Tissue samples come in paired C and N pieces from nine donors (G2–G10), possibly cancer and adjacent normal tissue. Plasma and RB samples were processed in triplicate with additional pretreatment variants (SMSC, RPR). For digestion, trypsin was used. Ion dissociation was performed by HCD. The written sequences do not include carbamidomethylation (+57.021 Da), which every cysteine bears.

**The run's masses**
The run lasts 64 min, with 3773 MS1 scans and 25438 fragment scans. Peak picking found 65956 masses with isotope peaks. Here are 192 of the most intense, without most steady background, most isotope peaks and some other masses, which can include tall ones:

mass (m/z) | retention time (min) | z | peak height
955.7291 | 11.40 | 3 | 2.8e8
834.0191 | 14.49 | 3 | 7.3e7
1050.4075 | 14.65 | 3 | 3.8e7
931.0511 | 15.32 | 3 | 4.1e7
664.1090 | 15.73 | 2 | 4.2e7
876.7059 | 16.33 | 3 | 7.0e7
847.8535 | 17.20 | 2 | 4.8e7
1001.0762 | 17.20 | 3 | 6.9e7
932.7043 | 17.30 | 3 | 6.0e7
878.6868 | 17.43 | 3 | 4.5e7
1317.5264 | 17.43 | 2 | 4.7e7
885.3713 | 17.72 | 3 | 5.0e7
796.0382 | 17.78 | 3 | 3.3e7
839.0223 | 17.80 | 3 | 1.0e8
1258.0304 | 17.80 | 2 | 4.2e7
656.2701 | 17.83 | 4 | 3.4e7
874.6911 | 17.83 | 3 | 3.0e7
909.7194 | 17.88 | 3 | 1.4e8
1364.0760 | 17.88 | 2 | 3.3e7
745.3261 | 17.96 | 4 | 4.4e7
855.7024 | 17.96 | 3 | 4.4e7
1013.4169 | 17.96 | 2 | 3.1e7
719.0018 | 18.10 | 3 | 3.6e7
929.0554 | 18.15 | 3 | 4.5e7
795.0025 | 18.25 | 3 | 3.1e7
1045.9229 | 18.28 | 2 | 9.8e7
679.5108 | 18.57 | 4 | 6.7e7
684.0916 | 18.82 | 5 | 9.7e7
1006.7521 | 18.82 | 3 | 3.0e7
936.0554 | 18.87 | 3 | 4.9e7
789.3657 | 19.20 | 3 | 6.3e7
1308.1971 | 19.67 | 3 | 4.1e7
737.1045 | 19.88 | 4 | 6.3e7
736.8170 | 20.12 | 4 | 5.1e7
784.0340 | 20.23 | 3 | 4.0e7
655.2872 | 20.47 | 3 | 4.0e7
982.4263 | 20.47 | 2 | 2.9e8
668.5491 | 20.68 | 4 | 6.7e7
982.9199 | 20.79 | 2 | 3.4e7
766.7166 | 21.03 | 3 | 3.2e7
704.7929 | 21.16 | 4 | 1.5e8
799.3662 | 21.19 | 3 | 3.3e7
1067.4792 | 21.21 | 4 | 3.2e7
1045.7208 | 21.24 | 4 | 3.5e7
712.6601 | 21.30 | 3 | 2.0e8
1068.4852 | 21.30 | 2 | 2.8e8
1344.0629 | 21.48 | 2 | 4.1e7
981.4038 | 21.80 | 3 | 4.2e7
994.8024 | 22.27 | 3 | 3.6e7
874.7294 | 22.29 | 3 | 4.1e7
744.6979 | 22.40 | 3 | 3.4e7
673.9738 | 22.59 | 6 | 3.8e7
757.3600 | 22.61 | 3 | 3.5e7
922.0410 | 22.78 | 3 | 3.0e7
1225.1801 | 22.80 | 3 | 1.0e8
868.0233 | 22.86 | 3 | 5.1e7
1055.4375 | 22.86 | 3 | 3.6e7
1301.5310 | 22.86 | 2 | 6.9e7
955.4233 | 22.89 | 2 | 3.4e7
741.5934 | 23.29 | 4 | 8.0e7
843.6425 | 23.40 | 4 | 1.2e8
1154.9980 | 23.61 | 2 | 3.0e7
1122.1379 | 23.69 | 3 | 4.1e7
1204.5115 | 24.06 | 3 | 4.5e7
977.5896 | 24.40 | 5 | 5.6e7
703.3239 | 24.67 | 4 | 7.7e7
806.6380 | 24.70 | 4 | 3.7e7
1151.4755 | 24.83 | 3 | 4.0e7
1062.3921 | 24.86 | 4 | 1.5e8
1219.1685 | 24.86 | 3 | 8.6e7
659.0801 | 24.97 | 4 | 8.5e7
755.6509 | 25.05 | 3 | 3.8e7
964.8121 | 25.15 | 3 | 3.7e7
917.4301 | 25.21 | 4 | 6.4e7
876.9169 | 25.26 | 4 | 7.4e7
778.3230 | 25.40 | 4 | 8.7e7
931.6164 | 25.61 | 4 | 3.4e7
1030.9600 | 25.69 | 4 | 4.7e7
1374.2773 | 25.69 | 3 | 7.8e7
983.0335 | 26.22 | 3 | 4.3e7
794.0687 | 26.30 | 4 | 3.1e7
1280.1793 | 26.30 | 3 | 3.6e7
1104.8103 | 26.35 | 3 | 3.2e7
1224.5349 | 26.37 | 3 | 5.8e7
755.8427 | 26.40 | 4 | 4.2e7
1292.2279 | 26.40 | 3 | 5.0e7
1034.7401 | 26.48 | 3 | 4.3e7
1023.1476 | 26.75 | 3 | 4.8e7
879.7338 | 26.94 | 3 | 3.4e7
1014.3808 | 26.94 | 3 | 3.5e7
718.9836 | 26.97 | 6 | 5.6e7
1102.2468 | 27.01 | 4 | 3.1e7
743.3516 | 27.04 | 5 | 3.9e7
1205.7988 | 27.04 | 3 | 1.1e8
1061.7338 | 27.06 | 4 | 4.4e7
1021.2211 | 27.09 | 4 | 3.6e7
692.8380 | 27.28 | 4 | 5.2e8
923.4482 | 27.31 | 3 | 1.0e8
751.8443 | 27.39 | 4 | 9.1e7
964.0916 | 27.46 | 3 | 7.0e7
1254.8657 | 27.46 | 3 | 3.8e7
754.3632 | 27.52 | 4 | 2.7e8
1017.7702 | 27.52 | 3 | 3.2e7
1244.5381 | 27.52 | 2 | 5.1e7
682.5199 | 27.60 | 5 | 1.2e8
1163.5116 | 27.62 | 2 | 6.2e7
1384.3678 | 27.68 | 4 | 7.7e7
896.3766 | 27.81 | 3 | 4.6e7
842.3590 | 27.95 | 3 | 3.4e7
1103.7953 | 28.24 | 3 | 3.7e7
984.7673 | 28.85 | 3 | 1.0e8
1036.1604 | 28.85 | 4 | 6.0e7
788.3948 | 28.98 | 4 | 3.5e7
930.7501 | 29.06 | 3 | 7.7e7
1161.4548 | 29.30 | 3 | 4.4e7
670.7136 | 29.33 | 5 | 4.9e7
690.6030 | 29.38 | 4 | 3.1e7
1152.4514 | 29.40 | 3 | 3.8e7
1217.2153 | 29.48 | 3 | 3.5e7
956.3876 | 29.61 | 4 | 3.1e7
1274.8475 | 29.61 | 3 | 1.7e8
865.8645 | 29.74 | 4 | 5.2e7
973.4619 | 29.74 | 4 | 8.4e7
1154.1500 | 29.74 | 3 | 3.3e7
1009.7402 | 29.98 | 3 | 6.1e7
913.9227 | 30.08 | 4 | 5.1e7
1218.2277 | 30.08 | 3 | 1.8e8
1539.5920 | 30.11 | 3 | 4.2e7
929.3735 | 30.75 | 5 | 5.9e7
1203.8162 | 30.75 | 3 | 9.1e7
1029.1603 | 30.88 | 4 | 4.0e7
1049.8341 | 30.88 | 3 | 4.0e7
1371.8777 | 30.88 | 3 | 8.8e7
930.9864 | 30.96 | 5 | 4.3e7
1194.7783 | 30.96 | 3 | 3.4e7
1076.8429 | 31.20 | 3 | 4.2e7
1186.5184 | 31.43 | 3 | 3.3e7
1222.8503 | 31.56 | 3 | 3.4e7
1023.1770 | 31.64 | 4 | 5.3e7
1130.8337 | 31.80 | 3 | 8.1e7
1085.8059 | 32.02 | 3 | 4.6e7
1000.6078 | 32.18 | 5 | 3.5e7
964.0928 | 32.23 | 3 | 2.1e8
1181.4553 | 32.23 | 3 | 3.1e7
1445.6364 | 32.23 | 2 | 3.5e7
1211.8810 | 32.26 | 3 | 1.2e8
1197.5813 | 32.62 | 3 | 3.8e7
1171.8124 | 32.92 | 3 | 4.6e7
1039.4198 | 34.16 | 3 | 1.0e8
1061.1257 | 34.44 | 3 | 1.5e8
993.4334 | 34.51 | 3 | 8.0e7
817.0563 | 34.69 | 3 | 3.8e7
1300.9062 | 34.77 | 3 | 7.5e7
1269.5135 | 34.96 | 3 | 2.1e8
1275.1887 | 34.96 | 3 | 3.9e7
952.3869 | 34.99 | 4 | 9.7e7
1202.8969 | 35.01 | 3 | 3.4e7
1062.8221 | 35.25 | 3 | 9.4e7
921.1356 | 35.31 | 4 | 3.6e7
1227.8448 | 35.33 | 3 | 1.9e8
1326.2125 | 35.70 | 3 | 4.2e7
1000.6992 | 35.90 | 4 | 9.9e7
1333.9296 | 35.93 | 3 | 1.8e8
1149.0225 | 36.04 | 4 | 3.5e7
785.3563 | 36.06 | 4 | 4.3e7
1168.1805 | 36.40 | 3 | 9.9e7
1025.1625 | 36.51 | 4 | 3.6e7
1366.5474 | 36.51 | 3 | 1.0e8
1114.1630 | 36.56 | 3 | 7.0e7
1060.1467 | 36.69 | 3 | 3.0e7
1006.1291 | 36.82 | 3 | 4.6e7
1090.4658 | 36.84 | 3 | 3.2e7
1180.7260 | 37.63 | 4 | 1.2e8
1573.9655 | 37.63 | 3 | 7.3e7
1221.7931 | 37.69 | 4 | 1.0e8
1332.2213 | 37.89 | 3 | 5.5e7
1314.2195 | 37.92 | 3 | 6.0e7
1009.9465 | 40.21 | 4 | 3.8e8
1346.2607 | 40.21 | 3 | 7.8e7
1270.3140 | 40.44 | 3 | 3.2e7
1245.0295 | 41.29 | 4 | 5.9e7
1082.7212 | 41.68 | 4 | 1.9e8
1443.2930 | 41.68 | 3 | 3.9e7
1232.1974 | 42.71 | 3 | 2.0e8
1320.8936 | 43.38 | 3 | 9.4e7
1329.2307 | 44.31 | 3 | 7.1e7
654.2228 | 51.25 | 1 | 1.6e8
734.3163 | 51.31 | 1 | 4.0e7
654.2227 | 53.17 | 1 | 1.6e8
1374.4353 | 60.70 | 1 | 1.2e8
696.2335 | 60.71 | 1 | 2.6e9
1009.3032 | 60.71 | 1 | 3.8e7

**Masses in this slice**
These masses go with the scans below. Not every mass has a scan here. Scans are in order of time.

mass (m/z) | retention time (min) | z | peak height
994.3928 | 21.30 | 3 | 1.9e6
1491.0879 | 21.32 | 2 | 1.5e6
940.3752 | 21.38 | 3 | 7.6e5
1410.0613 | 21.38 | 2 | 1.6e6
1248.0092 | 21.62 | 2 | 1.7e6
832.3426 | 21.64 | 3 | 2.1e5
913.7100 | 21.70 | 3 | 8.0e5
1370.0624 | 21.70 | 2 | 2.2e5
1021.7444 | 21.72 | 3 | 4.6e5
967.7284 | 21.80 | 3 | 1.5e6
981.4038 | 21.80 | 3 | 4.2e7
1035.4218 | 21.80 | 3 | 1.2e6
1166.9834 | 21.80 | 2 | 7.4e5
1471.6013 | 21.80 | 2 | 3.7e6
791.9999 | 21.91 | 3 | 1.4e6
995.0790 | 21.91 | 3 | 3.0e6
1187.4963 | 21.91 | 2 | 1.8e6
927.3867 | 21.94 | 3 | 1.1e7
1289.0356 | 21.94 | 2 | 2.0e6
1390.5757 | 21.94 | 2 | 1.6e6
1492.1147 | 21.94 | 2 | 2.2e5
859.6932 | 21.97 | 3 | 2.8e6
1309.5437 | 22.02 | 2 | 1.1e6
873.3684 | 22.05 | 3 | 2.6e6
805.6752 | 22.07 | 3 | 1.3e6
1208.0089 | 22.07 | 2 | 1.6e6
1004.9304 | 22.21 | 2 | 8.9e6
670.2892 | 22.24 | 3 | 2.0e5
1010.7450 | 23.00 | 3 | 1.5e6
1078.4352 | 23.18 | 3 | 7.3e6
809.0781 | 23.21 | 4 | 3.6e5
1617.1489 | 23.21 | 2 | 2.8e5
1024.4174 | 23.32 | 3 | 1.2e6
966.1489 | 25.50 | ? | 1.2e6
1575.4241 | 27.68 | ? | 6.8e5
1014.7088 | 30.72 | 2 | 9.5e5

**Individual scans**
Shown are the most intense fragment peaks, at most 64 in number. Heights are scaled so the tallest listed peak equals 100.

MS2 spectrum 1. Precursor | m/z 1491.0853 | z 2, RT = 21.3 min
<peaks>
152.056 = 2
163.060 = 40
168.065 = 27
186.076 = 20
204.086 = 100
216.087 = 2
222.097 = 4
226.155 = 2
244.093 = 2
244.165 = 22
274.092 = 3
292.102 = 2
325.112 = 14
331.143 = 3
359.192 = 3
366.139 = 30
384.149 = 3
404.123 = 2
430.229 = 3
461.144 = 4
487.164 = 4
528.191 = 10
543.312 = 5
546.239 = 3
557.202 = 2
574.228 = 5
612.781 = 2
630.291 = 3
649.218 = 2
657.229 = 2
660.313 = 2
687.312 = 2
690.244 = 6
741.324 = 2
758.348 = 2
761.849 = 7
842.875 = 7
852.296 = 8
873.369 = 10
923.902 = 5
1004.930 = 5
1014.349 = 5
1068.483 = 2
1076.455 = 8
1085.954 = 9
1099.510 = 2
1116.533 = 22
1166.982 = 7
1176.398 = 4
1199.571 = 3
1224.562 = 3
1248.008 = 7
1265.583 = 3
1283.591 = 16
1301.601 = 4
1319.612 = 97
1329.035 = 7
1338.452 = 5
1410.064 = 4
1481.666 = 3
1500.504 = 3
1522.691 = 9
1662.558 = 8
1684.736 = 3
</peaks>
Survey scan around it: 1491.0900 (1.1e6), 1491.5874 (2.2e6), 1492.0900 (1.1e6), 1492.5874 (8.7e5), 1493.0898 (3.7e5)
Candidate peptides:
#1 NECGILADPK with an N-glycan of about 1865 Da, composition not settled (probable, 90%)
Fragment assignments:
- 168.065: HexNAc-2H2O oxonium
- 186.076: HexNAc-H2O oxonium
- 204.086: HexNAc oxonium
- 226.155: y(2)-18
- 244.093: b(2)
- 244.165: y(2)
- 331.143: internal CGI
- 359.192: y(3)
- 366.139: HexHexNAc oxonium
- 404.123: b(3)
- 430.229: y(4)
- 461.144: b(4)
- 528.191: Hex2HexNAc oxonium
- 543.312: y(5)
- 557.202: b(5)-17
- 574.228: b(5)
- 660.313: Y1^2+
- 687.312: b(6)
- 741.324: b(7)-17
- 758.348: b(7)
- 761.849: Y2^2+
- 842.875: Y3^2+
- 873.369: b(8)
- 923.902: Y4^2+
- 1004.930: Y5^2+
- 1116.533: Y0
- 1319.612: Y1
- 1522.691: Y2
- 1684.736: Y3

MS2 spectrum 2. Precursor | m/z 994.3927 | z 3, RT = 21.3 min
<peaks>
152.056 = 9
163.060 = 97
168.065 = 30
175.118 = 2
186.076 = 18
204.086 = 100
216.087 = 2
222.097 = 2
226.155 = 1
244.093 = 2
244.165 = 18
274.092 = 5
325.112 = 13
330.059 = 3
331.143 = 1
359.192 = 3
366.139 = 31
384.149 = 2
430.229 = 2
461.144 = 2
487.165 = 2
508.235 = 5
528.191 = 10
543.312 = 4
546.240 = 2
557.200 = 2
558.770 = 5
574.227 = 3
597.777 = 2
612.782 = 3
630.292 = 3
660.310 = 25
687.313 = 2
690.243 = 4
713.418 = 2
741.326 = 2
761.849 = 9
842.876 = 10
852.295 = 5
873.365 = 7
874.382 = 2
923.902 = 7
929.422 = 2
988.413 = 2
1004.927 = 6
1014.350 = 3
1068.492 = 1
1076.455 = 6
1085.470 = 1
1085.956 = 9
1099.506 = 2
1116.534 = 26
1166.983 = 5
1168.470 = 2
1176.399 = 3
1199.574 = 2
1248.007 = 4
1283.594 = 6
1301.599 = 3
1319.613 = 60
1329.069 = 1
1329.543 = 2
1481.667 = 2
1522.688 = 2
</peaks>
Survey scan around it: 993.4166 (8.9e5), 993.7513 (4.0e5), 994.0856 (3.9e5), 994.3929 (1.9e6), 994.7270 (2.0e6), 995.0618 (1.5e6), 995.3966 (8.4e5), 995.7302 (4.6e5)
Candidate peptides:
#1 NECGILADPK, glycosylated (about 1865 Da of glycan, composition uncertain) (probable, 90%)
Fragment assignments:
- 168.065: HexNAc-2H2O oxonium
- 186.076: HexNAc-H2O oxonium
- 204.086: HexNAc oxonium
- 226.155: y(2)-18
- 244.093: b(2)
- 244.165: y(2)
- 331.143: internal CGI
- 359.192: y(3)
- 366.139: HexHexNAc oxonium
- 430.229: y(4)
- 461.144: b(4)
- 508.235: Y2^3+
- 528.191: Hex2HexNAc oxonium
- 543.312: y(5)
- 557.200: b(5)-17
- 558.770: Y0^2+
- 574.227: b(5)
- 660.310: Y1^2+
- 687.313: b(6)
- 713.418: y(7)
- 741.326: b(7)-17
- 761.849: Y2^2+
- 842.876: Y3^2+
- 923.902: Y4^2+
- 1004.927: Y5^2+
- 1116.534: Y0
- 1319.613: Y1
- 1522.688: Y2

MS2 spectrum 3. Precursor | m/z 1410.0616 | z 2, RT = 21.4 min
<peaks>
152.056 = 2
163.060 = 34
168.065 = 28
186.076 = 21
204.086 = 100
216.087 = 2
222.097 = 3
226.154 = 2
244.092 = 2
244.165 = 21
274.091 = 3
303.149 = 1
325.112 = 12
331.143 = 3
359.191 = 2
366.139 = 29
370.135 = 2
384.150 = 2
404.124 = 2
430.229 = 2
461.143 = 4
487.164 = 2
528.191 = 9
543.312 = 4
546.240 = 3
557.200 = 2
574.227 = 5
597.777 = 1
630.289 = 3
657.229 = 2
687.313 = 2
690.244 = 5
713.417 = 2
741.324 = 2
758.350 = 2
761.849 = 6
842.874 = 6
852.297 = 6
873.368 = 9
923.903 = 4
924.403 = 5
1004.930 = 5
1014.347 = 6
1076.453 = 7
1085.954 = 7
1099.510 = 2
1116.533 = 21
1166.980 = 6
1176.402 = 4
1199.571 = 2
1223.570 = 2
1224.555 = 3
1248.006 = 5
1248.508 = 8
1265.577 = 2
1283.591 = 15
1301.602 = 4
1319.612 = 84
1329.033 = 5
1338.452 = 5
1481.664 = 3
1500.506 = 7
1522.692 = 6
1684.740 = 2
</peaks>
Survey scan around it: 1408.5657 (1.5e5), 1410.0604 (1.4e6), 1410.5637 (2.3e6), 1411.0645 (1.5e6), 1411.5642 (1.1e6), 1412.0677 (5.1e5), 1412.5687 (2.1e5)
Candidate peptides:
#1 NECGILADPK carrying about 1703 Da of N-glycan of unsettled composition (probable, 90%)
Fragment assignments:
- 168.065: HexNAc-2H2O oxonium
- 186.076: HexNAc-H2O oxonium
- 204.086: HexNAc oxonium
- 226.154: y(2)-18
- 244.092: b(2)
- 244.165: y(2)
- 331.143: internal CGI
- 359.191: y(3)
- 366.139: HexHexNAc oxonium
- 404.124: b(3)
- 430.229: y(4)
- 461.143: b(4)
- 528.191: Hex2HexNAc oxonium
- 543.312: y(5)
- 557.200: b(5)-17
- 574.227: b(5)
- 687.313: b(6)
- 713.417: y(7)
- 741.324: b(7)-17
- 758.350: b(7)
- 761.849: Y2^2+
- 842.874: Y3^2+
- 873.368: b(8)
- 923.903: Y4^2+
- 924.403: Y4^2+ isotope
- 1004.930: Y5^2+
- 1116.533: Y0
- 1319.612: Y1
- 1522.692: Y2
- 1684.740: Y3

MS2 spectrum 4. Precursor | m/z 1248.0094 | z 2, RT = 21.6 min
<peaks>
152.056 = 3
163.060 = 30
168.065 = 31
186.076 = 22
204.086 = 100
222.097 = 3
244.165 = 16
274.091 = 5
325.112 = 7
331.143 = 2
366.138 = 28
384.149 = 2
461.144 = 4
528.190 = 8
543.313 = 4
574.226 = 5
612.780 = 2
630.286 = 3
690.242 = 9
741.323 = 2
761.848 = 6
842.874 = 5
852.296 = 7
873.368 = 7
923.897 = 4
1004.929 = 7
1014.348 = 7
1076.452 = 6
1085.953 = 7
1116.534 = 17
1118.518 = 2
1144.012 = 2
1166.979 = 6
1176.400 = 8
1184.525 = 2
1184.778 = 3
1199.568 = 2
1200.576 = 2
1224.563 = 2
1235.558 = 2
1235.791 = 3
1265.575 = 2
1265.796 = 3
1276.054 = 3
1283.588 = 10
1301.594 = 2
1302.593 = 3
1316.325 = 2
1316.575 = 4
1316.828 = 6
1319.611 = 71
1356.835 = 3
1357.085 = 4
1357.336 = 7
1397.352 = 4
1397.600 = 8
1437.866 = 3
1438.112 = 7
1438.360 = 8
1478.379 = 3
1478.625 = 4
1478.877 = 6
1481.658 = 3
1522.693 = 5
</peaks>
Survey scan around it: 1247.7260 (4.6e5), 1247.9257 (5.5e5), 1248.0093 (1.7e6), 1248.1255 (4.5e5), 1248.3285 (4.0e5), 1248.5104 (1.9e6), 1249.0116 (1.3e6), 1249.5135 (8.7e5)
Candidate peptides:
#1 NECGILADPK carrying about 1378 Da of N-glycan of unsettled composition (probable, 90%)
Fragment assignments:
- 168.065: HexNAc-2H2O oxonium
- 186.076: HexNAc-H2O oxonium
- 204.086: HexNAc oxonium
- 244.165: y(2)
- 331.143: internal CGI
- 366.138: HexHexNAc oxonium
- 461.144: b(4)
- 528.190: Hex2HexNAc oxonium
- 543.313: y(5)
- 574.226: b(5)
- 741.323: b(7)-17
- 761.848: Y2^2+
- 842.874: Y3^2+
- 873.368: b(8)
- 923.897: Y4^2+
- 1004.929: Y5^2+
- 1116.534: Y0
- 1319.611: Y1
- 1522.693: Y2

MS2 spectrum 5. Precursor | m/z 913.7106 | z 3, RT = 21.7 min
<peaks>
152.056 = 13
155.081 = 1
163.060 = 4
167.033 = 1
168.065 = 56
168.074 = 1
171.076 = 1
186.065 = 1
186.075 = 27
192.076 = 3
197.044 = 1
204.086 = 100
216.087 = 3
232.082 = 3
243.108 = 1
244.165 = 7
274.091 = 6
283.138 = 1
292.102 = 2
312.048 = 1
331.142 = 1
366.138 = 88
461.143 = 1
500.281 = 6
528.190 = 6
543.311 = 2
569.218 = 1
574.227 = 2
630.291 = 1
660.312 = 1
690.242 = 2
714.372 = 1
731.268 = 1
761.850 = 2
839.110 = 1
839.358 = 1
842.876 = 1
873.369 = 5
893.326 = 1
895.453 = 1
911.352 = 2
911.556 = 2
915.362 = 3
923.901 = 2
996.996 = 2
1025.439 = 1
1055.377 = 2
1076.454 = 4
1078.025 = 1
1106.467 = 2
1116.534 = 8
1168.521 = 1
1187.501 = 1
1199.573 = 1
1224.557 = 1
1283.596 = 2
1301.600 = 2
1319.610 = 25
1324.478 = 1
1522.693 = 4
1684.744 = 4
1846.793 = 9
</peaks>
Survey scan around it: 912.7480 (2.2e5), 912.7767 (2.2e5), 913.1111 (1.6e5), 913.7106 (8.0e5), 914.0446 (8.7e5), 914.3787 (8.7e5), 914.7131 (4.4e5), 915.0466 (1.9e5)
Candidate peptides:
#1 NECGILADPK plus an N-glycan near 1623 Da; its composition is open (probable, 90%)
Fragment assignments:
- 168.065: HexNAc-2H2O oxonium
- 186.075: HexNAc-H2O oxonium
- 204.086: HexNAc oxonium
- 244.165: y(2)
- 331.142: internal CGI
- 366.138: HexHexNAc oxonium
- 461.143: b(4)
- 528.190: Hex2HexNAc oxonium
- 543.311: y(5)
- 574.227: b(5)
- 660.312: Y1^2+
- 761.850: Y2^2+
- 842.876: Y3^2+
- 873.369: b(8)
- 923.901: Y4^2+
- 1116.534: Y0
- 1319.610: Y1
- 1522.693: Y2
- 1684.744: Y3
- 1846.793: Y4

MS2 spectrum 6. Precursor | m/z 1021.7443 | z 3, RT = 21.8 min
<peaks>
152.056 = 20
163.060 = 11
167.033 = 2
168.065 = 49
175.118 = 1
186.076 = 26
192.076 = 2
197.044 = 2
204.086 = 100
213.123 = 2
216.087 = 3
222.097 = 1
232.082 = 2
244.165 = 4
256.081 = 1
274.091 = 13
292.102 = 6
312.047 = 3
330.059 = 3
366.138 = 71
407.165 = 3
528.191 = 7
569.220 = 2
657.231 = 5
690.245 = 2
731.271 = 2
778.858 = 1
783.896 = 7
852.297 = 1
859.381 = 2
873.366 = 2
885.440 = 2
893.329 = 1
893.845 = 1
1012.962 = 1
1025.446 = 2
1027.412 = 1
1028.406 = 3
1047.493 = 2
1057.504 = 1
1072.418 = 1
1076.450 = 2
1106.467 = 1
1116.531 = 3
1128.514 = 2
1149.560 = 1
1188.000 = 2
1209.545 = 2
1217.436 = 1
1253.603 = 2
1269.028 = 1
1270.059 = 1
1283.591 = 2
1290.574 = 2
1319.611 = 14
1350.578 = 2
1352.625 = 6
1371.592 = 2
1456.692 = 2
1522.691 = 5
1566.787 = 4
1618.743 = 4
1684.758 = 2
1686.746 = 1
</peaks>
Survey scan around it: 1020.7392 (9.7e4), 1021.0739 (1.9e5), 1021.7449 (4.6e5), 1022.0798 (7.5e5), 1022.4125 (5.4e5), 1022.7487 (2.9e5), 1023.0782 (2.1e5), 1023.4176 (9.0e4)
Candidate peptides: unknown

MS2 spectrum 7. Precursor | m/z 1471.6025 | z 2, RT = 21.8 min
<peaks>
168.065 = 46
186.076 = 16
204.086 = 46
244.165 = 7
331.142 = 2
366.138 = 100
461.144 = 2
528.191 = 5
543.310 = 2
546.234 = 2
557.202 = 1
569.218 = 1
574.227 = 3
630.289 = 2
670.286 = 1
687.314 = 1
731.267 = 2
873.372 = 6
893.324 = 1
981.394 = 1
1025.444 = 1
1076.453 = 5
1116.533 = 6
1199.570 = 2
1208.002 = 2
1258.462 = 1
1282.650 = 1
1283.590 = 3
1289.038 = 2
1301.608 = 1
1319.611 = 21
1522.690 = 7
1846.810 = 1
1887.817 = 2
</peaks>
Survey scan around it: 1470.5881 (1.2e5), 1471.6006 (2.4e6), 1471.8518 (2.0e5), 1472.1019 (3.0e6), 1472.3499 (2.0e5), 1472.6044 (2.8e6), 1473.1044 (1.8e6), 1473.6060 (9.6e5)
Candidate peptides:
#1 N[Glycan:HexNAc5Hex5]ECGILADPK (probable, 90%)
Fragment assignments:
- 168.065: HexNAc-2H2O oxonium
- 186.076: HexNAc-H2O oxonium
- 204.086: HexNAc oxonium
- 244.165: y(2)
- 331.142: internal CGI
- 366.138: HexHexNAc oxonium
- 461.144: b(4)
- 528.191: Hex2HexNAc oxonium
- 543.310: y(5)
- 546.234: a(5)
- 557.202: b(5)-17
- 574.227: b(5)
- 670.286: b(6)-17
- 687.314: b(6)
- 873.372: b(8)
- 1116.533: Y0
- 1319.611: Y1
- 1522.690: Y2
- 1846.810: Y4

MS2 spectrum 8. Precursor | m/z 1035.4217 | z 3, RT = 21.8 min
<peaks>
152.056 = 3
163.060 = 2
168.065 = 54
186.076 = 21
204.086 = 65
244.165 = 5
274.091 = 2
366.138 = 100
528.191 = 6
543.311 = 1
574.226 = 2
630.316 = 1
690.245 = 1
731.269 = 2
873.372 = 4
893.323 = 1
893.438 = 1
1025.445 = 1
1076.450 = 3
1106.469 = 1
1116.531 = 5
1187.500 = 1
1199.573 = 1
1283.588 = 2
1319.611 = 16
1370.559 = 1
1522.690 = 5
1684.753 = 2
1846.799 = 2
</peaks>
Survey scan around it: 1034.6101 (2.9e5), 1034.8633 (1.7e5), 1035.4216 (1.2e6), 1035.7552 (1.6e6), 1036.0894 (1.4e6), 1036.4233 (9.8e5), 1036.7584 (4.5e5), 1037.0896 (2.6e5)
Candidate peptides:
#1 N[Glycan:HexNAc5Hex6]ECGILADPK (probable, 90%)
Fragment assignments:
- 168.065: HexNAc-2H2O oxonium
- 186.076: HexNAc-H2O oxonium
- 204.086: HexNAc oxonium
- 244.165: y(2)
- 366.138: HexHexNAc oxonium
- 528.191: Hex2HexNAc oxonium
- 543.311: y(5)
- 574.226: b(5)
- 873.372: b(8)
- 1116.531: Y0
- 1319.611: Y1
- 1522.690: Y2
- 1684.753: Y3
- 1846.799: Y4

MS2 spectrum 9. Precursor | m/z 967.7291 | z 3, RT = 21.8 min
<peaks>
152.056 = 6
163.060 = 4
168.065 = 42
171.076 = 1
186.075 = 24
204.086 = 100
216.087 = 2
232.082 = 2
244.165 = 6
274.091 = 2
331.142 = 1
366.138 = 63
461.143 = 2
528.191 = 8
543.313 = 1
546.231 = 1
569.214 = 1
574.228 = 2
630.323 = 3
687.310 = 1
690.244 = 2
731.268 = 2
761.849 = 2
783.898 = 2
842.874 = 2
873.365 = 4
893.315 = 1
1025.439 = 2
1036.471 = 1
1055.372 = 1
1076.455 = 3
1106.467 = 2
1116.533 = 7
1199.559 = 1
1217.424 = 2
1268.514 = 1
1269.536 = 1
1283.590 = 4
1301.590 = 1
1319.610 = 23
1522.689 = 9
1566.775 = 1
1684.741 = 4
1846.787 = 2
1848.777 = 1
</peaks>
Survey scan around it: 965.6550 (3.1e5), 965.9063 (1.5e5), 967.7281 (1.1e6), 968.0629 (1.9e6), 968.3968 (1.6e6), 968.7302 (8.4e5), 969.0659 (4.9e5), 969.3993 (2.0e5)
Candidate peptides:
#1 N[Glycan:HexNAc4Hex6]ECGILADPK (probable, 90%)
Fragment assignments:
- 168.065: HexNAc-2H2O oxonium
- 186.075: HexNAc-H2O oxonium
- 204.086: HexNAc oxonium
- 244.165: y(2)
- 331.142: internal CGI
- 366.138: HexHexNAc oxonium
- 461.143: b(4)
- 528.191: Hex2HexNAc oxonium
- 543.313: y(5)
- 546.231: a(5)
- 574.228: b(5)
- 687.310: b(6)
- 761.849: Y2^2+
- 842.874: Y3^2+
- 1116.533: Y0
- 1319.610: Y1
- 1522.689: Y2
- 1684.741: Y3
- 1846.787: Y4

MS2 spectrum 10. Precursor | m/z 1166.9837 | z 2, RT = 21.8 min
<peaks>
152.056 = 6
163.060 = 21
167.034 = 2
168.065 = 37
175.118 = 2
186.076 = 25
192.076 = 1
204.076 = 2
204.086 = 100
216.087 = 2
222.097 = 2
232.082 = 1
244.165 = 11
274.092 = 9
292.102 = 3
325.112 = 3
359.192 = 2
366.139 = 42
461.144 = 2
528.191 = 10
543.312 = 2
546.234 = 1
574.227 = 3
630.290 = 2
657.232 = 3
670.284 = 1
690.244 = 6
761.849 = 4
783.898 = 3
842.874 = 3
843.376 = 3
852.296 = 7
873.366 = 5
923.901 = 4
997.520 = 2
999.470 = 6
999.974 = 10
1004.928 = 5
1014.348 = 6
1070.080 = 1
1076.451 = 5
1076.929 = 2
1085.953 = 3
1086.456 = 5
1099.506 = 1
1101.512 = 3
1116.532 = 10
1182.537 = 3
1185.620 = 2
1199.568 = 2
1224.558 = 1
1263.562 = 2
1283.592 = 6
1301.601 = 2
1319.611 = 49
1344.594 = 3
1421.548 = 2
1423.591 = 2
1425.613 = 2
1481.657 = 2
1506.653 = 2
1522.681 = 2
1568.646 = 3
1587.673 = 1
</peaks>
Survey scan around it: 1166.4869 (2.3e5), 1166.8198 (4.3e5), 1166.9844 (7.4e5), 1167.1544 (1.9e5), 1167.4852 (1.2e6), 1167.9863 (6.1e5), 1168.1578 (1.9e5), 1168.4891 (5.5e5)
Candidate peptides:
#1 NECGILADPK with an N-glycan of about 1216 Da, composition not settled (probable, 90%)
Fragment assignments:
- 168.065: HexNAc-2H2O oxonium
- 186.076: HexNAc-H2O oxonium
- 204.086: HexNAc oxonium
- 244.165: y(2)
- 359.192: y(3)
- 366.139: HexHexNAc oxonium
- 461.144: b(4)
- 528.191: Hex2HexNAc oxonium
- 543.312: y(5)
- 546.234: a(5)
- 574.227: b(5)
- 670.284: b(6)-17
- 761.849: Y2^2+
- 842.874: Y3^2+
- 843.376: Y3^2+ isotope
- 873.366: b(8)
- 923.901: Y4^2+
- 1004.928: Y5^2+
- 1116.532: Y0
- 1319.611: Y1
- 1522.681: Y2

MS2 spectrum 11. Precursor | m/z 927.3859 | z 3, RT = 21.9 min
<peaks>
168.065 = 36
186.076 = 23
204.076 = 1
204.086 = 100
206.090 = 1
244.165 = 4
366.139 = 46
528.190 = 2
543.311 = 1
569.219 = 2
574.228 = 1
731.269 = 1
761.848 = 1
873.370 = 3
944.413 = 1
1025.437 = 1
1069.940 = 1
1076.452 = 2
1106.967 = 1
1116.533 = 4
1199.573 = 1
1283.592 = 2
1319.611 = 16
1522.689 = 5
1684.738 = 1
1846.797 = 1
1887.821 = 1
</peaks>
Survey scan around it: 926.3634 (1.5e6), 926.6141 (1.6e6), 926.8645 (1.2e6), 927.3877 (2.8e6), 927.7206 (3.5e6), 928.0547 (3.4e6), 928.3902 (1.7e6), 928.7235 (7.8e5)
Candidate peptides:
#1 N[Glycan:HexNAc5Hex4]ECGILADPK (probable, 90%)
Fragment assignments:
- 168.065: HexNAc-2H2O oxonium
- 186.076: HexNAc-H2O oxonium
- 204.086: HexNAc oxonium
- 244.165: y(2)
- 366.139: HexHexNAc oxonium
- 528.190: Hex2HexNAc oxonium
- 543.311: y(5)
- 574.228: b(5)
- 761.848: Y2^2+
- 873.370: b(8)
- 1116.533: Y0
- 1319.611: Y1
- 1522.689: Y2
- 1684.738: Y3
- 1846.797: Y4

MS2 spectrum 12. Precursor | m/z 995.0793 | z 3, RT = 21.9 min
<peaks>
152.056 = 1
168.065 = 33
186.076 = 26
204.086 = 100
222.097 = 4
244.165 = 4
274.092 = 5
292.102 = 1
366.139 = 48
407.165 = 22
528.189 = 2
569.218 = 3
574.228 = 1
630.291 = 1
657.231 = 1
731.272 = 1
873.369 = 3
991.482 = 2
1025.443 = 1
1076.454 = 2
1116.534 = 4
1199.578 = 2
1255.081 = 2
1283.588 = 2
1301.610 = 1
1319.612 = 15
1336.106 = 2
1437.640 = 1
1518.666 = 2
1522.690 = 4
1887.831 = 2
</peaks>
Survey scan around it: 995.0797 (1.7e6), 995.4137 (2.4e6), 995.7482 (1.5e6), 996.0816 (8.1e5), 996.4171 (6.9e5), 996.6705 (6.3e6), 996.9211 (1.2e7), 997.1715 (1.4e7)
Candidate peptides:
#1 NECGILADPK with an N-glycan of about 1867 Da, composition not settled (probable, 90%)
Fragment assignments:
- 168.065: HexNAc-2H2O oxonium
- 186.076: HexNAc-H2O oxonium
- 204.086: HexNAc oxonium
- 244.165: y(2)
- 366.139: HexHexNAc oxonium
- 528.189: Hex2HexNAc oxonium
- 574.228: b(5)
- 873.369: b(8)
- 1116.534: Y0
- 1319.612: Y1
- 1522.690: Y2

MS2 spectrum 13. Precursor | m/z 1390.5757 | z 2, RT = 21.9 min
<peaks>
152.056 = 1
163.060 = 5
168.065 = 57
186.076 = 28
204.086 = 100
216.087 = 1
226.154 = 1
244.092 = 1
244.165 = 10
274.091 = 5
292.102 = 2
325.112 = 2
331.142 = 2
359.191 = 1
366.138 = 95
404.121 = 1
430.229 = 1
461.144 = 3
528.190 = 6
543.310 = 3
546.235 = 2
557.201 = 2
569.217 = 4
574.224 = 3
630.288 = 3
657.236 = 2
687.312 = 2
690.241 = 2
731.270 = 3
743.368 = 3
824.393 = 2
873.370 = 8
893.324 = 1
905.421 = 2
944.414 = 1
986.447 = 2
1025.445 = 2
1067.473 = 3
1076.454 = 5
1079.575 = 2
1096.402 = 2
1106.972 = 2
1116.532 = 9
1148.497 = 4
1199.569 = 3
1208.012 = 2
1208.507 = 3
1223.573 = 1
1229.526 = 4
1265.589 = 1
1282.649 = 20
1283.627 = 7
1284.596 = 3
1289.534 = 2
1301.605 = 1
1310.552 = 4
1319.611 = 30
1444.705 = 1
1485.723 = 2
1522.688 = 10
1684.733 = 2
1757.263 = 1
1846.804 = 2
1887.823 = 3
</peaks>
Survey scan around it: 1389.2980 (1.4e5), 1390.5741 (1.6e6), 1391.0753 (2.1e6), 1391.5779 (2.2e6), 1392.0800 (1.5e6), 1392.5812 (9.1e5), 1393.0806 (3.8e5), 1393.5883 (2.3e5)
Candidate peptides:
#1 NECGILADPK, glycosylated (about 1664 Da of glycan, composition uncertain) (probable, 90%)
Fragment assignments:
- 168.065: HexNAc-2H2O oxonium
- 186.076: HexNAc-H2O oxonium
- 204.086: HexNAc oxonium
- 226.154: y(2)-18
- 244.092: b(2)
- 244.165: y(2)
- 331.142: internal CGI
- 359.191: y(3)
- 366.138: HexHexNAc oxonium
- 404.121: b(3)
- 430.229: y(4)
- 461.144: b(4)
- 528.190: Hex2HexNAc oxonium
- 543.310: y(5)
- 546.235: a(5)
- 557.201: b(5)-17
- 574.224: b(5)
- 687.312: b(6)
- 873.370: b(8)
- 1116.532: Y0
- 1319.611: Y1
- 1522.688: Y2
- 1684.733: Y3
- 1846.804: Y4

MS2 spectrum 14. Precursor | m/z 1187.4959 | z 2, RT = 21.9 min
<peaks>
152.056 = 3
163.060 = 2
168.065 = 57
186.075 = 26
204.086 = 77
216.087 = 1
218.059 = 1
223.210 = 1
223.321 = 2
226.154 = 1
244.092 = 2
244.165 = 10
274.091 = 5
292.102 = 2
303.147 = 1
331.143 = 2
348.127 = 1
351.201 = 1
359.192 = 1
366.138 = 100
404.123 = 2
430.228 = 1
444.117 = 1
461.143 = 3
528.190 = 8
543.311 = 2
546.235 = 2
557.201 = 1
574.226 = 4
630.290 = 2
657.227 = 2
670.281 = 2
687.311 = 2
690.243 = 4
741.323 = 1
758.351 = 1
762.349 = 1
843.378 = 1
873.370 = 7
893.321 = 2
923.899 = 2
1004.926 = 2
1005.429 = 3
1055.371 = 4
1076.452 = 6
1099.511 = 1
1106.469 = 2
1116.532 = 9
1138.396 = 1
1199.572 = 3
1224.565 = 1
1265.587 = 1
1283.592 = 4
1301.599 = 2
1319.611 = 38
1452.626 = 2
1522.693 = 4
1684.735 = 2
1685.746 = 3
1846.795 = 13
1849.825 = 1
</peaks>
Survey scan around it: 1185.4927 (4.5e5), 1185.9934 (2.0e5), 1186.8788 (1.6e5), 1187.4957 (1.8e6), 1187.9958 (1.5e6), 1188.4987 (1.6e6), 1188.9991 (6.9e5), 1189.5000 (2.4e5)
Candidate peptides:
#1 NECGILADPK, glycosylated (about 1257 Da of glycan, composition uncertain) (probable, 90%)
Fragment assignments:
- 168.065: HexNAc-2H2O oxonium
- 186.075: HexNAc-H2O oxonium
- 204.086: HexNAc oxonium
- 218.059: internal CG
- 226.154: y(2)-18
- 244.092: b(2)
- 244.165: y(2)
- 331.143: internal CGI
- 359.192: y(3)
- 366.138: HexHexNAc oxonium
- 404.123: b(3)
- 430.228: y(4)
- 444.117: b(4)-17
- 461.143: b(4)
- 528.190: Hex2HexNAc oxonium
- 543.311: y(5)
- 546.235: a(5)
- 557.201: b(5)-17
- 574.226: b(5)
- 670.281: b(6)-17
- 687.311: b(6)
- 741.323: b(7)-17
- 758.351: b(7)
- 873.370: b(8)
- 923.899: Y4^2+
- 1004.926: Y5^2+
- 1005.429: Y5^2+ isotope
- 1116.532: Y0
- 1319.611: Y1
- 1522.693: Y2
- 1684.735: Y3
- 1685.746: Y3 isotope
- 1846.795: Y4

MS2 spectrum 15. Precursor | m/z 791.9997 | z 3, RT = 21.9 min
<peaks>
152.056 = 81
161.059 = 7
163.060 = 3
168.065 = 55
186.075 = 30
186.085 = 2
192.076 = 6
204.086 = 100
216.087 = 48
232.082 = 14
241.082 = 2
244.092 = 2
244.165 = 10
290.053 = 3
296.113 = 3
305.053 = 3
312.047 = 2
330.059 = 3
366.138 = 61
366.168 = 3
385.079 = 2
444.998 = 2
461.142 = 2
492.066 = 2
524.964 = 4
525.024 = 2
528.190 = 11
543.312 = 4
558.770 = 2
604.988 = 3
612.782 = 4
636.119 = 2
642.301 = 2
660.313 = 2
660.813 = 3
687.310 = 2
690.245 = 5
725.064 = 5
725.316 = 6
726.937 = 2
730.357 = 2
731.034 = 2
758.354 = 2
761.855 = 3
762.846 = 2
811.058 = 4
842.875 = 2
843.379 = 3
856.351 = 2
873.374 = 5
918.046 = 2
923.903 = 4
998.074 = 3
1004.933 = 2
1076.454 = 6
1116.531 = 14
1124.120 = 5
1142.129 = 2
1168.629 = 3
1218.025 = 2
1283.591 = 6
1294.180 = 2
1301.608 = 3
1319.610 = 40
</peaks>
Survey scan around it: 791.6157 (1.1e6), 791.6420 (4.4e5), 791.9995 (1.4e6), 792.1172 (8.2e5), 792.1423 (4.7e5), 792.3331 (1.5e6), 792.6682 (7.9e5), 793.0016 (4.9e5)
Candidate peptides:
#1 N[Glycan:HexNAc3Hex4]ECGILADPK (probable, 90%)
Fragment assignments:
- 168.065: HexNAc-2H2O oxonium
- 186.075: HexNAc-H2O oxonium
- 204.086: HexNAc oxonium
- 244.092: b(2)
- 244.165: y(2)
- 366.138: HexHexNAc oxonium
- 461.142: b(4)
- 528.190: Hex2HexNAc oxonium
- 543.312: y(5)
- 558.770: Y0^2+
- 660.313: Y1^2+
- 660.813: Y1^2+ isotope
- 687.310: b(6)
- 730.357: a(7)
- 758.354: b(7)
- 761.855: Y2^2+
- 842.875: Y3^2+
- 843.379: Y3^2+ isotope
- 856.351: b(8)-17
- 873.374: b(8)
- 923.903: Y4^2+
- 1004.933: Y5^2+
- 1116.531: Y0
- 1319.610: Y1

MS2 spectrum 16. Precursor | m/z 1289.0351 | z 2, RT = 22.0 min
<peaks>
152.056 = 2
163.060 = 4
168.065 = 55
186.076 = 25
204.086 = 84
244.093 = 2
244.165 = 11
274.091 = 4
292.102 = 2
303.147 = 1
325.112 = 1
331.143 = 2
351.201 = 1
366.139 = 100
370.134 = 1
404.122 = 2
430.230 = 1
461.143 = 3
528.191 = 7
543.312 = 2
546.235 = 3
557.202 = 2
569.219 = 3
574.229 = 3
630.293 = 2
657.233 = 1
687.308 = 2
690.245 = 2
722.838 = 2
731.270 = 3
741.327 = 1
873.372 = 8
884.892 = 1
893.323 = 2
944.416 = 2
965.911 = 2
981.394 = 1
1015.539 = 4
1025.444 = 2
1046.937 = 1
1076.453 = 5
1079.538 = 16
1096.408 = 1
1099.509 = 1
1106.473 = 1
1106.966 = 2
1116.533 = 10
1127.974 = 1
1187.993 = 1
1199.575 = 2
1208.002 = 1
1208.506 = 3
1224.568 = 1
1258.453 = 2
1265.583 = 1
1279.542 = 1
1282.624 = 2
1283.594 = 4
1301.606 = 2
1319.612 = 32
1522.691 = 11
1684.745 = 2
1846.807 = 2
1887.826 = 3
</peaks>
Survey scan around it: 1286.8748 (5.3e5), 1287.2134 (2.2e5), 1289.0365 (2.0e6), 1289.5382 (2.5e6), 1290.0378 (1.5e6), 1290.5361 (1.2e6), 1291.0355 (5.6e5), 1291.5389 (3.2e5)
Candidate peptides:
#1 NECGILADPK with an N-glycan of about 1461 Da, composition not settled (probable, 90%)
Fragment assignments:
- 168.065: HexNAc-2H2O oxonium
- 186.076: HexNAc-H2O oxonium
- 204.086: HexNAc oxonium
- 244.093: b(2)
- 244.165: y(2)
- 331.143: internal CGI
- 366.139: HexHexNAc oxonium
- 404.122: b(3)
- 430.230: y(4)
- 461.143: b(4)
- 528.191: Hex2HexNAc oxonium
- 543.312: y(5)
- 546.235: a(5)
- 557.202: b(5)-17
- 574.229: b(5)
- 687.308: b(6)
- 741.327: b(7)-17
- 873.372: b(8)
- 1116.533: Y0
- 1319.612: Y1
- 1522.691: Y2
- 1684.745: Y3
- 1846.807: Y4

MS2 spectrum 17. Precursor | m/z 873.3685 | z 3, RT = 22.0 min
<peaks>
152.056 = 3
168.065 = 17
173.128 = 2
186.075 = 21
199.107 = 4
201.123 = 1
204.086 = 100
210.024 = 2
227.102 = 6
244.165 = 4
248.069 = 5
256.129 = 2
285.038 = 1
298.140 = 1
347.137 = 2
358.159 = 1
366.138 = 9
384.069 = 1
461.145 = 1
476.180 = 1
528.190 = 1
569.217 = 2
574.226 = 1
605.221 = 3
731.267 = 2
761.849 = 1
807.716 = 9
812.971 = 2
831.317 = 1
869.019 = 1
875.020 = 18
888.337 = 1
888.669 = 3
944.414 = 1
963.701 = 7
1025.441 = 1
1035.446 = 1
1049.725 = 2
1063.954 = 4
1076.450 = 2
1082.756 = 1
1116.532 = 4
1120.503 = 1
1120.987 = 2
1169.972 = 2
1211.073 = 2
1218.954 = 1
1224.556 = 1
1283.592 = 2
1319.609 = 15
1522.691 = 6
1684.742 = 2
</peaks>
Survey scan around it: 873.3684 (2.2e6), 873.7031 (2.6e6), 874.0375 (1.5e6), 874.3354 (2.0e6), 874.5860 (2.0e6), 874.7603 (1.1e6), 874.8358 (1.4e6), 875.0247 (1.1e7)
Candidate peptides:
#1 N[Glycan:HexNAc5Hex3]ECGILADPK (probable, 90%)
Fragment assignments:
- 168.065: HexNAc-2H2O oxonium
- 186.075: HexNAc-H2O oxonium
- 204.086: HexNAc oxonium
- 244.165: y(2)
- 366.138: HexHexNAc oxonium
- 461.145: b(4)
- 528.190: Hex2HexNAc oxonium
- 574.226: b(5)
- 761.849: Y2^2+
- 1116.532: Y0
- 1319.609: Y1
- 1522.691: Y2
- 1684.742: Y3

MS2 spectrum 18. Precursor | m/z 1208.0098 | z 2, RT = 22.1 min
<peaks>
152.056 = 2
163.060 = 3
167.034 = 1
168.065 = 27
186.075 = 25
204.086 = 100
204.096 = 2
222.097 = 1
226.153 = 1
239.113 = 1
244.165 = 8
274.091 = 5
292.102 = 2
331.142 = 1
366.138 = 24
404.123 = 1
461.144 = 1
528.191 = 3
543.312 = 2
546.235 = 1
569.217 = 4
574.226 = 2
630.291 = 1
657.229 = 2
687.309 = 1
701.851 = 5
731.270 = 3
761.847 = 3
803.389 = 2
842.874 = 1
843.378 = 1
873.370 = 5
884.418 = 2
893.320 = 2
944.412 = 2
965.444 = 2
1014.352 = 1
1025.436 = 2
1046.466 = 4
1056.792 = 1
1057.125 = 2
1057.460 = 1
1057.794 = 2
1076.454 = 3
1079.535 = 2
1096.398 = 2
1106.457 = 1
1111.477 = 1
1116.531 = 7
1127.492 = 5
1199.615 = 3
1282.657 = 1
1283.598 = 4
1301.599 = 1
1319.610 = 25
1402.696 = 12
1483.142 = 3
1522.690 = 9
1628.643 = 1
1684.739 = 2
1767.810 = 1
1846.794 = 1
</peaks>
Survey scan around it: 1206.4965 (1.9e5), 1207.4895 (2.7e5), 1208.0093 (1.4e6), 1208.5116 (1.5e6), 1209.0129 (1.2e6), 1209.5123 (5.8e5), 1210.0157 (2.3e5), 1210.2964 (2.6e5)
Candidate peptides:
#1 NECGILADPK with an N-glycan of about 1298 Da, composition not settled (probable, 90%)
Fragment assignments:
- 168.065: HexNAc-2H2O oxonium
- 186.075: HexNAc-H2O oxonium
- 204.086: HexNAc oxonium
- 226.153: y(2)-18
- 244.165: y(2)
- 331.142: internal CGI
- 366.138: HexHexNAc oxonium
- 404.123: b(3)
- 461.144: b(4)
- 528.191: Hex2HexNAc oxonium
- 543.312: y(5)
- 546.235: a(5)
- 574.226: b(5)
- 687.309: b(6)
- 761.847: Y2^2+
- 842.874: Y3^2+
- 843.378: Y3^2+ isotope
- 873.370: b(8)
- 1116.531: Y0
- 1319.610: Y1
- 1522.690: Y2
- 1684.739: Y3
- 1846.794: Y4

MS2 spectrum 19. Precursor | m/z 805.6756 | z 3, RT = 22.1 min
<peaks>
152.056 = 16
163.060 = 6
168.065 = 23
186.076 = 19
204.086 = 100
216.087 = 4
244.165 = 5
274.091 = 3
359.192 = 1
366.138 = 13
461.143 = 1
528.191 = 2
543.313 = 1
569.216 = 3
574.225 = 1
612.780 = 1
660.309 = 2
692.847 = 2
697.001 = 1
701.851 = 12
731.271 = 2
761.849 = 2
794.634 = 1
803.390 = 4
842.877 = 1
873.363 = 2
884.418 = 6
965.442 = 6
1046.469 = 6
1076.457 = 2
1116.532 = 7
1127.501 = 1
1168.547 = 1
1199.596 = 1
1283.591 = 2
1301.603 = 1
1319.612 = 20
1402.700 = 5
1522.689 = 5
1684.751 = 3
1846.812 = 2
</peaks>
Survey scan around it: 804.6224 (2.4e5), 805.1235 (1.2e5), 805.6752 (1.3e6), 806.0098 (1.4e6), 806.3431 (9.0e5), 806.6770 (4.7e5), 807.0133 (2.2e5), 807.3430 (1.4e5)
Candidate peptides:
#1 N[Glycan:HexNAc4Hex3]ECGILADPK (probable, 90%)
Fragment assignments:
- 168.065: HexNAc-2H2O oxonium
- 186.076: HexNAc-H2O oxonium
- 204.086: HexNAc oxonium
- 244.165: y(2)
- 359.192: y(3)
- 366.138: HexHexNAc oxonium
- 461.143: b(4)
- 528.191: Hex2HexNAc oxonium
- 543.313: y(5)
- 574.225: b(5)
- 660.309: Y1^2+
- 761.849: Y2^2+
- 842.877: Y3^2+
- 1116.532: Y0
- 1319.612: Y1
- 1522.689: Y2
- 1684.751: Y3
- 1846.812: Y4

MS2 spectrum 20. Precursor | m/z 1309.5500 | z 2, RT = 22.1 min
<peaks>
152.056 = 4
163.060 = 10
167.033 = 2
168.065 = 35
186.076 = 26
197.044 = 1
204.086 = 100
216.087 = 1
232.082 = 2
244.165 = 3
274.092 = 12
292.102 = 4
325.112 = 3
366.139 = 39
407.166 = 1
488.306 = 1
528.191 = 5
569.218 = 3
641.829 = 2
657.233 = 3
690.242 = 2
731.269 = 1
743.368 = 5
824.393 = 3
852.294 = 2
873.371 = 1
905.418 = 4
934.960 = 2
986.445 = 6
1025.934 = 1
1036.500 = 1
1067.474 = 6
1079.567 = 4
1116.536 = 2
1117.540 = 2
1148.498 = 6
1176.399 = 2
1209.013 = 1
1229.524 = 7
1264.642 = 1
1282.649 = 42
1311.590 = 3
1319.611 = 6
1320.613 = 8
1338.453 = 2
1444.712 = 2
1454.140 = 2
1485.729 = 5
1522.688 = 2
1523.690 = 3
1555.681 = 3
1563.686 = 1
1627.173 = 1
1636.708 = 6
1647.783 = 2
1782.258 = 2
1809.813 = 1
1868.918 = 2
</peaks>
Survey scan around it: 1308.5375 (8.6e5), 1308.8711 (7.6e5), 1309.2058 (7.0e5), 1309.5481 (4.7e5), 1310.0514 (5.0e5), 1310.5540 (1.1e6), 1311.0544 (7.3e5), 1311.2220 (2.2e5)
Candidate peptides: no confident match

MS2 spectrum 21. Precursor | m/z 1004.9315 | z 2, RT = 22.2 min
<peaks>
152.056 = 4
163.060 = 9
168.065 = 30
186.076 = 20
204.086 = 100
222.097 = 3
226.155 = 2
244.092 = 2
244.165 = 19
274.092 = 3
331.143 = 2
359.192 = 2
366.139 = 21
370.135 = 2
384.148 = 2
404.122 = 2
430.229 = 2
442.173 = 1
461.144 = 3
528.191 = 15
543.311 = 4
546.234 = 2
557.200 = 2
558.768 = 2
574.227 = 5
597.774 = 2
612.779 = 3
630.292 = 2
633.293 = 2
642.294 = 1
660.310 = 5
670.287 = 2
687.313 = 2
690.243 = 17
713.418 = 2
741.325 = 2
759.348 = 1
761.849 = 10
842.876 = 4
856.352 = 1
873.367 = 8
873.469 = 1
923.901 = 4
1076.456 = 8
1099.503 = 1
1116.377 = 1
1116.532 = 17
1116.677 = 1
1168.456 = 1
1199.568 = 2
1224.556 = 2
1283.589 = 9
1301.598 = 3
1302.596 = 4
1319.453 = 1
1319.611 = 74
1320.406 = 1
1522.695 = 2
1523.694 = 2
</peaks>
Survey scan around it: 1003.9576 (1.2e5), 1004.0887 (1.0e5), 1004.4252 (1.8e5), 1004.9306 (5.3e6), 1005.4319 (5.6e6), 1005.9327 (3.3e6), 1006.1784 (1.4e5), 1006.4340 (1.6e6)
Candidate peptides:
#1 N[Glycan:HexNAc2Hex3]ECGILADPK (probable, 90%)
Fragment assignments:
- 168.065: HexNAc-2H2O oxonium
- 186.076: HexNAc-H2O oxonium
- 204.086: HexNAc oxonium
- 226.155: y(2)-18
- 244.092: b(2)
- 244.165: y(2)
- 331.143: internal CGI
- 359.192: y(3)
- 366.139: HexHexNAc oxonium
- 404.122: b(3)
- 430.229: y(4)
- 461.144: b(4)
- 528.191: Hex2HexNAc oxonium
- 543.311: y(5)
- 546.234: a(5)
- 557.200: b(5)-17
- 558.768: Y0^2+
- 574.227: b(5)
- 660.310: Y1^2+
- 670.287: b(6)-17
- 687.313: b(6)
- 713.418: y(7)
- 741.325: b(7)-17
- 761.849: Y2^2+
- 842.876: Y3^2+
- 856.352: b(8)-17
- 873.367: b(8)
- 923.901: Y4^2+
- 1116.532: Y0
- 1319.611: Y1
- 1522.695: Y2
- 1523.694: Y2 isotope

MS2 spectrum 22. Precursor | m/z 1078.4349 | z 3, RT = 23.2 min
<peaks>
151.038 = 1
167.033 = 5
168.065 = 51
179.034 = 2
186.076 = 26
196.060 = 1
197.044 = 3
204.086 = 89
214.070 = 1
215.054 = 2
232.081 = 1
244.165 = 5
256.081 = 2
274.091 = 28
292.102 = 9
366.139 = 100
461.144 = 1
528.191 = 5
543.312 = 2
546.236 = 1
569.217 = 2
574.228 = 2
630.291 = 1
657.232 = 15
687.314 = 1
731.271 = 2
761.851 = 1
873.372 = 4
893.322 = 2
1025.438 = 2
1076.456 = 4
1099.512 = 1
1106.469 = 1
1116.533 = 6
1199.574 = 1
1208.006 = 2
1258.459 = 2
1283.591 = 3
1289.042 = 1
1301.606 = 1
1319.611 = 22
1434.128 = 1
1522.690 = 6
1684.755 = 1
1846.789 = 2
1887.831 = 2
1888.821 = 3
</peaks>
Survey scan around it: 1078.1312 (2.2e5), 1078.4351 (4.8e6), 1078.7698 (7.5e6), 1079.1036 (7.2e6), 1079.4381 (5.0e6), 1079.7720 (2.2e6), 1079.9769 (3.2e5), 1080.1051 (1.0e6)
Candidate peptides:
#1 N[Glycan:HexNAc5Hex5NeuAc1]ECGILADPK (probable, 90%)
Fragment assignments:
- 168.065: HexNAc-2H2O oxonium
- 186.076: HexNAc-H2O oxonium
- 204.086: HexNAc oxonium
- 244.165: y(2)
- 274.091: NeuAc-H2O oxonium
- 292.102: NeuAc oxonium
- 366.139: HexHexNAc oxonium
- 461.144: b(4)
- 528.191: Hex2HexNAc oxonium
- 543.312: y(5)
- 546.236: a(5)
- 574.228: b(5)
- 657.232: HexHexNAcNeuAc oxonium
- 687.314: b(6)
- 761.851: Y2^2+
- 873.372: b(8)
- 1116.533: Y0
- 1319.611: Y1
- 1522.690: Y2
- 1684.755: Y3
- 1846.789: Y4

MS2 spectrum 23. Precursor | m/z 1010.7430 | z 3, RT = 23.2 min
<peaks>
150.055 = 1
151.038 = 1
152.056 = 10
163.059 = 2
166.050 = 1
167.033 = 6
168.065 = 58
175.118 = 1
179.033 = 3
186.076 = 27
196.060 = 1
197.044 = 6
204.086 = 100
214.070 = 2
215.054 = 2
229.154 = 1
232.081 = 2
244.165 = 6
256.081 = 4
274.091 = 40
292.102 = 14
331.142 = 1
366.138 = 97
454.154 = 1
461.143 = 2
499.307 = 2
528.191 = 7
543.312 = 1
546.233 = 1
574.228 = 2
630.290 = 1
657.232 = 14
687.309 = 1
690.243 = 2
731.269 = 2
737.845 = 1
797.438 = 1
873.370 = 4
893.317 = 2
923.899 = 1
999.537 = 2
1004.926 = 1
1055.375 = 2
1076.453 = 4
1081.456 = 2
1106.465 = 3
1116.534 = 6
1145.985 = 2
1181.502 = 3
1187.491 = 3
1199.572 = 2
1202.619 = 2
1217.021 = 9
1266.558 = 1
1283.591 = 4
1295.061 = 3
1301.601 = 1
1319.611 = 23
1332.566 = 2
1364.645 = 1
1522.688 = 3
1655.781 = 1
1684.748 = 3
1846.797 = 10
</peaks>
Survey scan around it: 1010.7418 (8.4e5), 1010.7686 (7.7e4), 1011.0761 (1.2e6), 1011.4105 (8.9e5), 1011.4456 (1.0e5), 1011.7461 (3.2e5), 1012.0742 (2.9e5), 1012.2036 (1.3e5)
Candidate peptides:
#1 N[Glycan:HexNAc4Hex5NeuAc1]ECGILADPK (probable, 90%)
Fragment assignments:
- 168.065: HexNAc-2H2O oxonium
- 186.076: HexNAc-H2O oxonium
- 204.086: HexNAc oxonium
- 244.165: y(2)
- 274.091: NeuAc-H2O oxonium
- 292.102: NeuAc oxonium
- 331.142: internal CGI
- 366.138: HexHexNAc oxonium
- 461.143: b(4)
- 528.191: Hex2HexNAc oxonium
- 543.312: y(5)
- 546.233: a(5)
- 574.228: b(5)
- 657.232: HexHexNAcNeuAc oxonium
- 687.309: b(6)
- 873.370: b(8)
- 923.899: Y4^2+
- 1004.926: Y5^2+
- 1116.534: Y0
- 1319.611: Y1
- 1522.688: Y2
- 1684.748: Y3
- 1846.797: Y4

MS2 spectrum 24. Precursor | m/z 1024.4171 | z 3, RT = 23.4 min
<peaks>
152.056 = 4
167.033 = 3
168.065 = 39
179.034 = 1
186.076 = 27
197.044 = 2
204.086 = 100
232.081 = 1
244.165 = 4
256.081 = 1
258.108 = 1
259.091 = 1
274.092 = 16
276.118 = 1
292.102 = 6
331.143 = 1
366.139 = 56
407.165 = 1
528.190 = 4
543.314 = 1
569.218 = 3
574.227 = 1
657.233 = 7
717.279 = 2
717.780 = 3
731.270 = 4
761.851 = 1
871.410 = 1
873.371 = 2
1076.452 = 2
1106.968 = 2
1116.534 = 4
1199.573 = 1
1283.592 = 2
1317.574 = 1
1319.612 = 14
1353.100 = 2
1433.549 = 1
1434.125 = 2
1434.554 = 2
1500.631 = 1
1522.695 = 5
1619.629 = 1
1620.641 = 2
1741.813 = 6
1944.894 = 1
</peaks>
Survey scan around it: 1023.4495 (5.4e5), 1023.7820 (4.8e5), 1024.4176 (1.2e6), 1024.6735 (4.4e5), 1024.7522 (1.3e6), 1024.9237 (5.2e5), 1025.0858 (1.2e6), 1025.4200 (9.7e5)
Candidate peptides:
#1 N[Glycan:HexNAc5Hex4NeuAc1]ECGILADPK (probable, 90%)
Fragment assignments:
- 168.065: HexNAc-2H2O oxonium
- 186.076: HexNAc-H2O oxonium
- 204.086: HexNAc oxonium
- 244.165: y(2)
- 274.092: NeuAc-H2O oxonium
- 292.102: NeuAc oxonium
- 331.143: internal CGI
- 366.139: HexHexNAc oxonium
- 528.190: Hex2HexNAc oxonium
- 543.314: y(5)
- 574.227: b(5)
- 657.233: HexHexNAcNeuAc oxonium
- 761.851: Y2^2+
- 873.371: b(8)
- 1116.534: Y0
- 1319.612: Y1
- 1522.695: Y2

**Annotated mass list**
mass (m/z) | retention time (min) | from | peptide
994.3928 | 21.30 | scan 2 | NECGILADPK with an N-glycan of about 1865 Da, composition not settled
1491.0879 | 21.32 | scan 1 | NECGILADPK, glycosylated (about 1865 Da of glycan, composition uncertain)
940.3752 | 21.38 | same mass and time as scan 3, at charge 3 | NECGILADPK, glycosylated (about 1703 Da of glycan, composition uncertain)
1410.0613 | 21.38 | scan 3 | NECGILADPK plus an N-glycan near 1703 Da; its composition is open
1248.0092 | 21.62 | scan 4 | NECGILADPK with an N-glycan of about 1378 Da, composition not settled
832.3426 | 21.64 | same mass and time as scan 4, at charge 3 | NECGILADPK with an N-glycan of about 1378 Da, composition not settled
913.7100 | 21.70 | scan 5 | NECGILADPK carrying about 1623 Da of N-glycan of unsettled composition
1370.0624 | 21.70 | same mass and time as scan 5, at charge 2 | NECGILADPK, glycosylated (about 1623 Da of glycan, composition uncertain)
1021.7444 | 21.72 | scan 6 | unassigned
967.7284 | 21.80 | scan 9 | N[Glycan:HexNAc4Hex6]ECGILADPK
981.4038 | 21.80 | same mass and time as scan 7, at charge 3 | N[Glycan:HexNAc5Hex5]ECGILADPK
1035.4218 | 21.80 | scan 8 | N[Glycan:HexNAc5Hex6]ECGILADPK
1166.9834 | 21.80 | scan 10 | NECGILADPK with an N-glycan of about 1216 Da, composition not settled
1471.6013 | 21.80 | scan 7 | N[Glycan:HexNAc5Hex5]ECGILADPK
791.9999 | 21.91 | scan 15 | N[Glycan:HexNAc3Hex4]ECGILADPK
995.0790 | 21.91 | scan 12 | NECGILADPK plus an N-glycan near 1867 Da; its composition is open
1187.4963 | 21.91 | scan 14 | NECGILADPK, glycosylated (about 1257 Da of glycan, composition uncertain)
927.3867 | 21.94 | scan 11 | N[Glycan:HexNAc5Hex4]ECGILADPK
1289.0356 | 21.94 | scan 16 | NECGILADPK carrying about 1461 Da of N-glycan of unsettled composition
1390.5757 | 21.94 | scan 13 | NECGILADPK, glycosylated (about 1664 Da of glycan, composition uncertain)
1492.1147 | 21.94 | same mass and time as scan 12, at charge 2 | NECGILADPK, glycosylated (about 1867 Da of glycan, composition uncertain)
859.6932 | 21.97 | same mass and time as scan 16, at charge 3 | NECGILADPK plus an N-glycan near 1461 Da; its composition is open
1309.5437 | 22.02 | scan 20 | unassigned
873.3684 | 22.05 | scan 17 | N[Glycan:HexNAc5Hex3]ECGILADPK
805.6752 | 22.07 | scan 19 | N[Glycan:HexNAc4Hex3]ECGILADPK
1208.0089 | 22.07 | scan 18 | NECGILADPK, glycosylated (about 1298 Da of glycan, composition uncertain)
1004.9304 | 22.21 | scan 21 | N[Glycan:HexNAc2Hex3]ECGILADPK
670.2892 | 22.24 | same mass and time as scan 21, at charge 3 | N[Glycan:HexNAc2Hex3]ECGILADPK
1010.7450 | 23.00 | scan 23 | N[Glycan:HexNAc4Hex5NeuAc1]ECGILADPK
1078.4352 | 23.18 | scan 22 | N[Glycan:HexNAc5Hex5NeuAc1]ECGILADPK
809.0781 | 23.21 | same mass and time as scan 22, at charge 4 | N[Glycan:HexNAc5Hex5NeuAc1]ECGILADPK
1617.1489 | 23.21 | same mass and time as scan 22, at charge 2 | N[Glycan:HexNAc5Hex5NeuAc1]ECGILADPK
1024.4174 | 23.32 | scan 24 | N[Glycan:HexNAc5Hex4NeuAc1]ECGILADPK
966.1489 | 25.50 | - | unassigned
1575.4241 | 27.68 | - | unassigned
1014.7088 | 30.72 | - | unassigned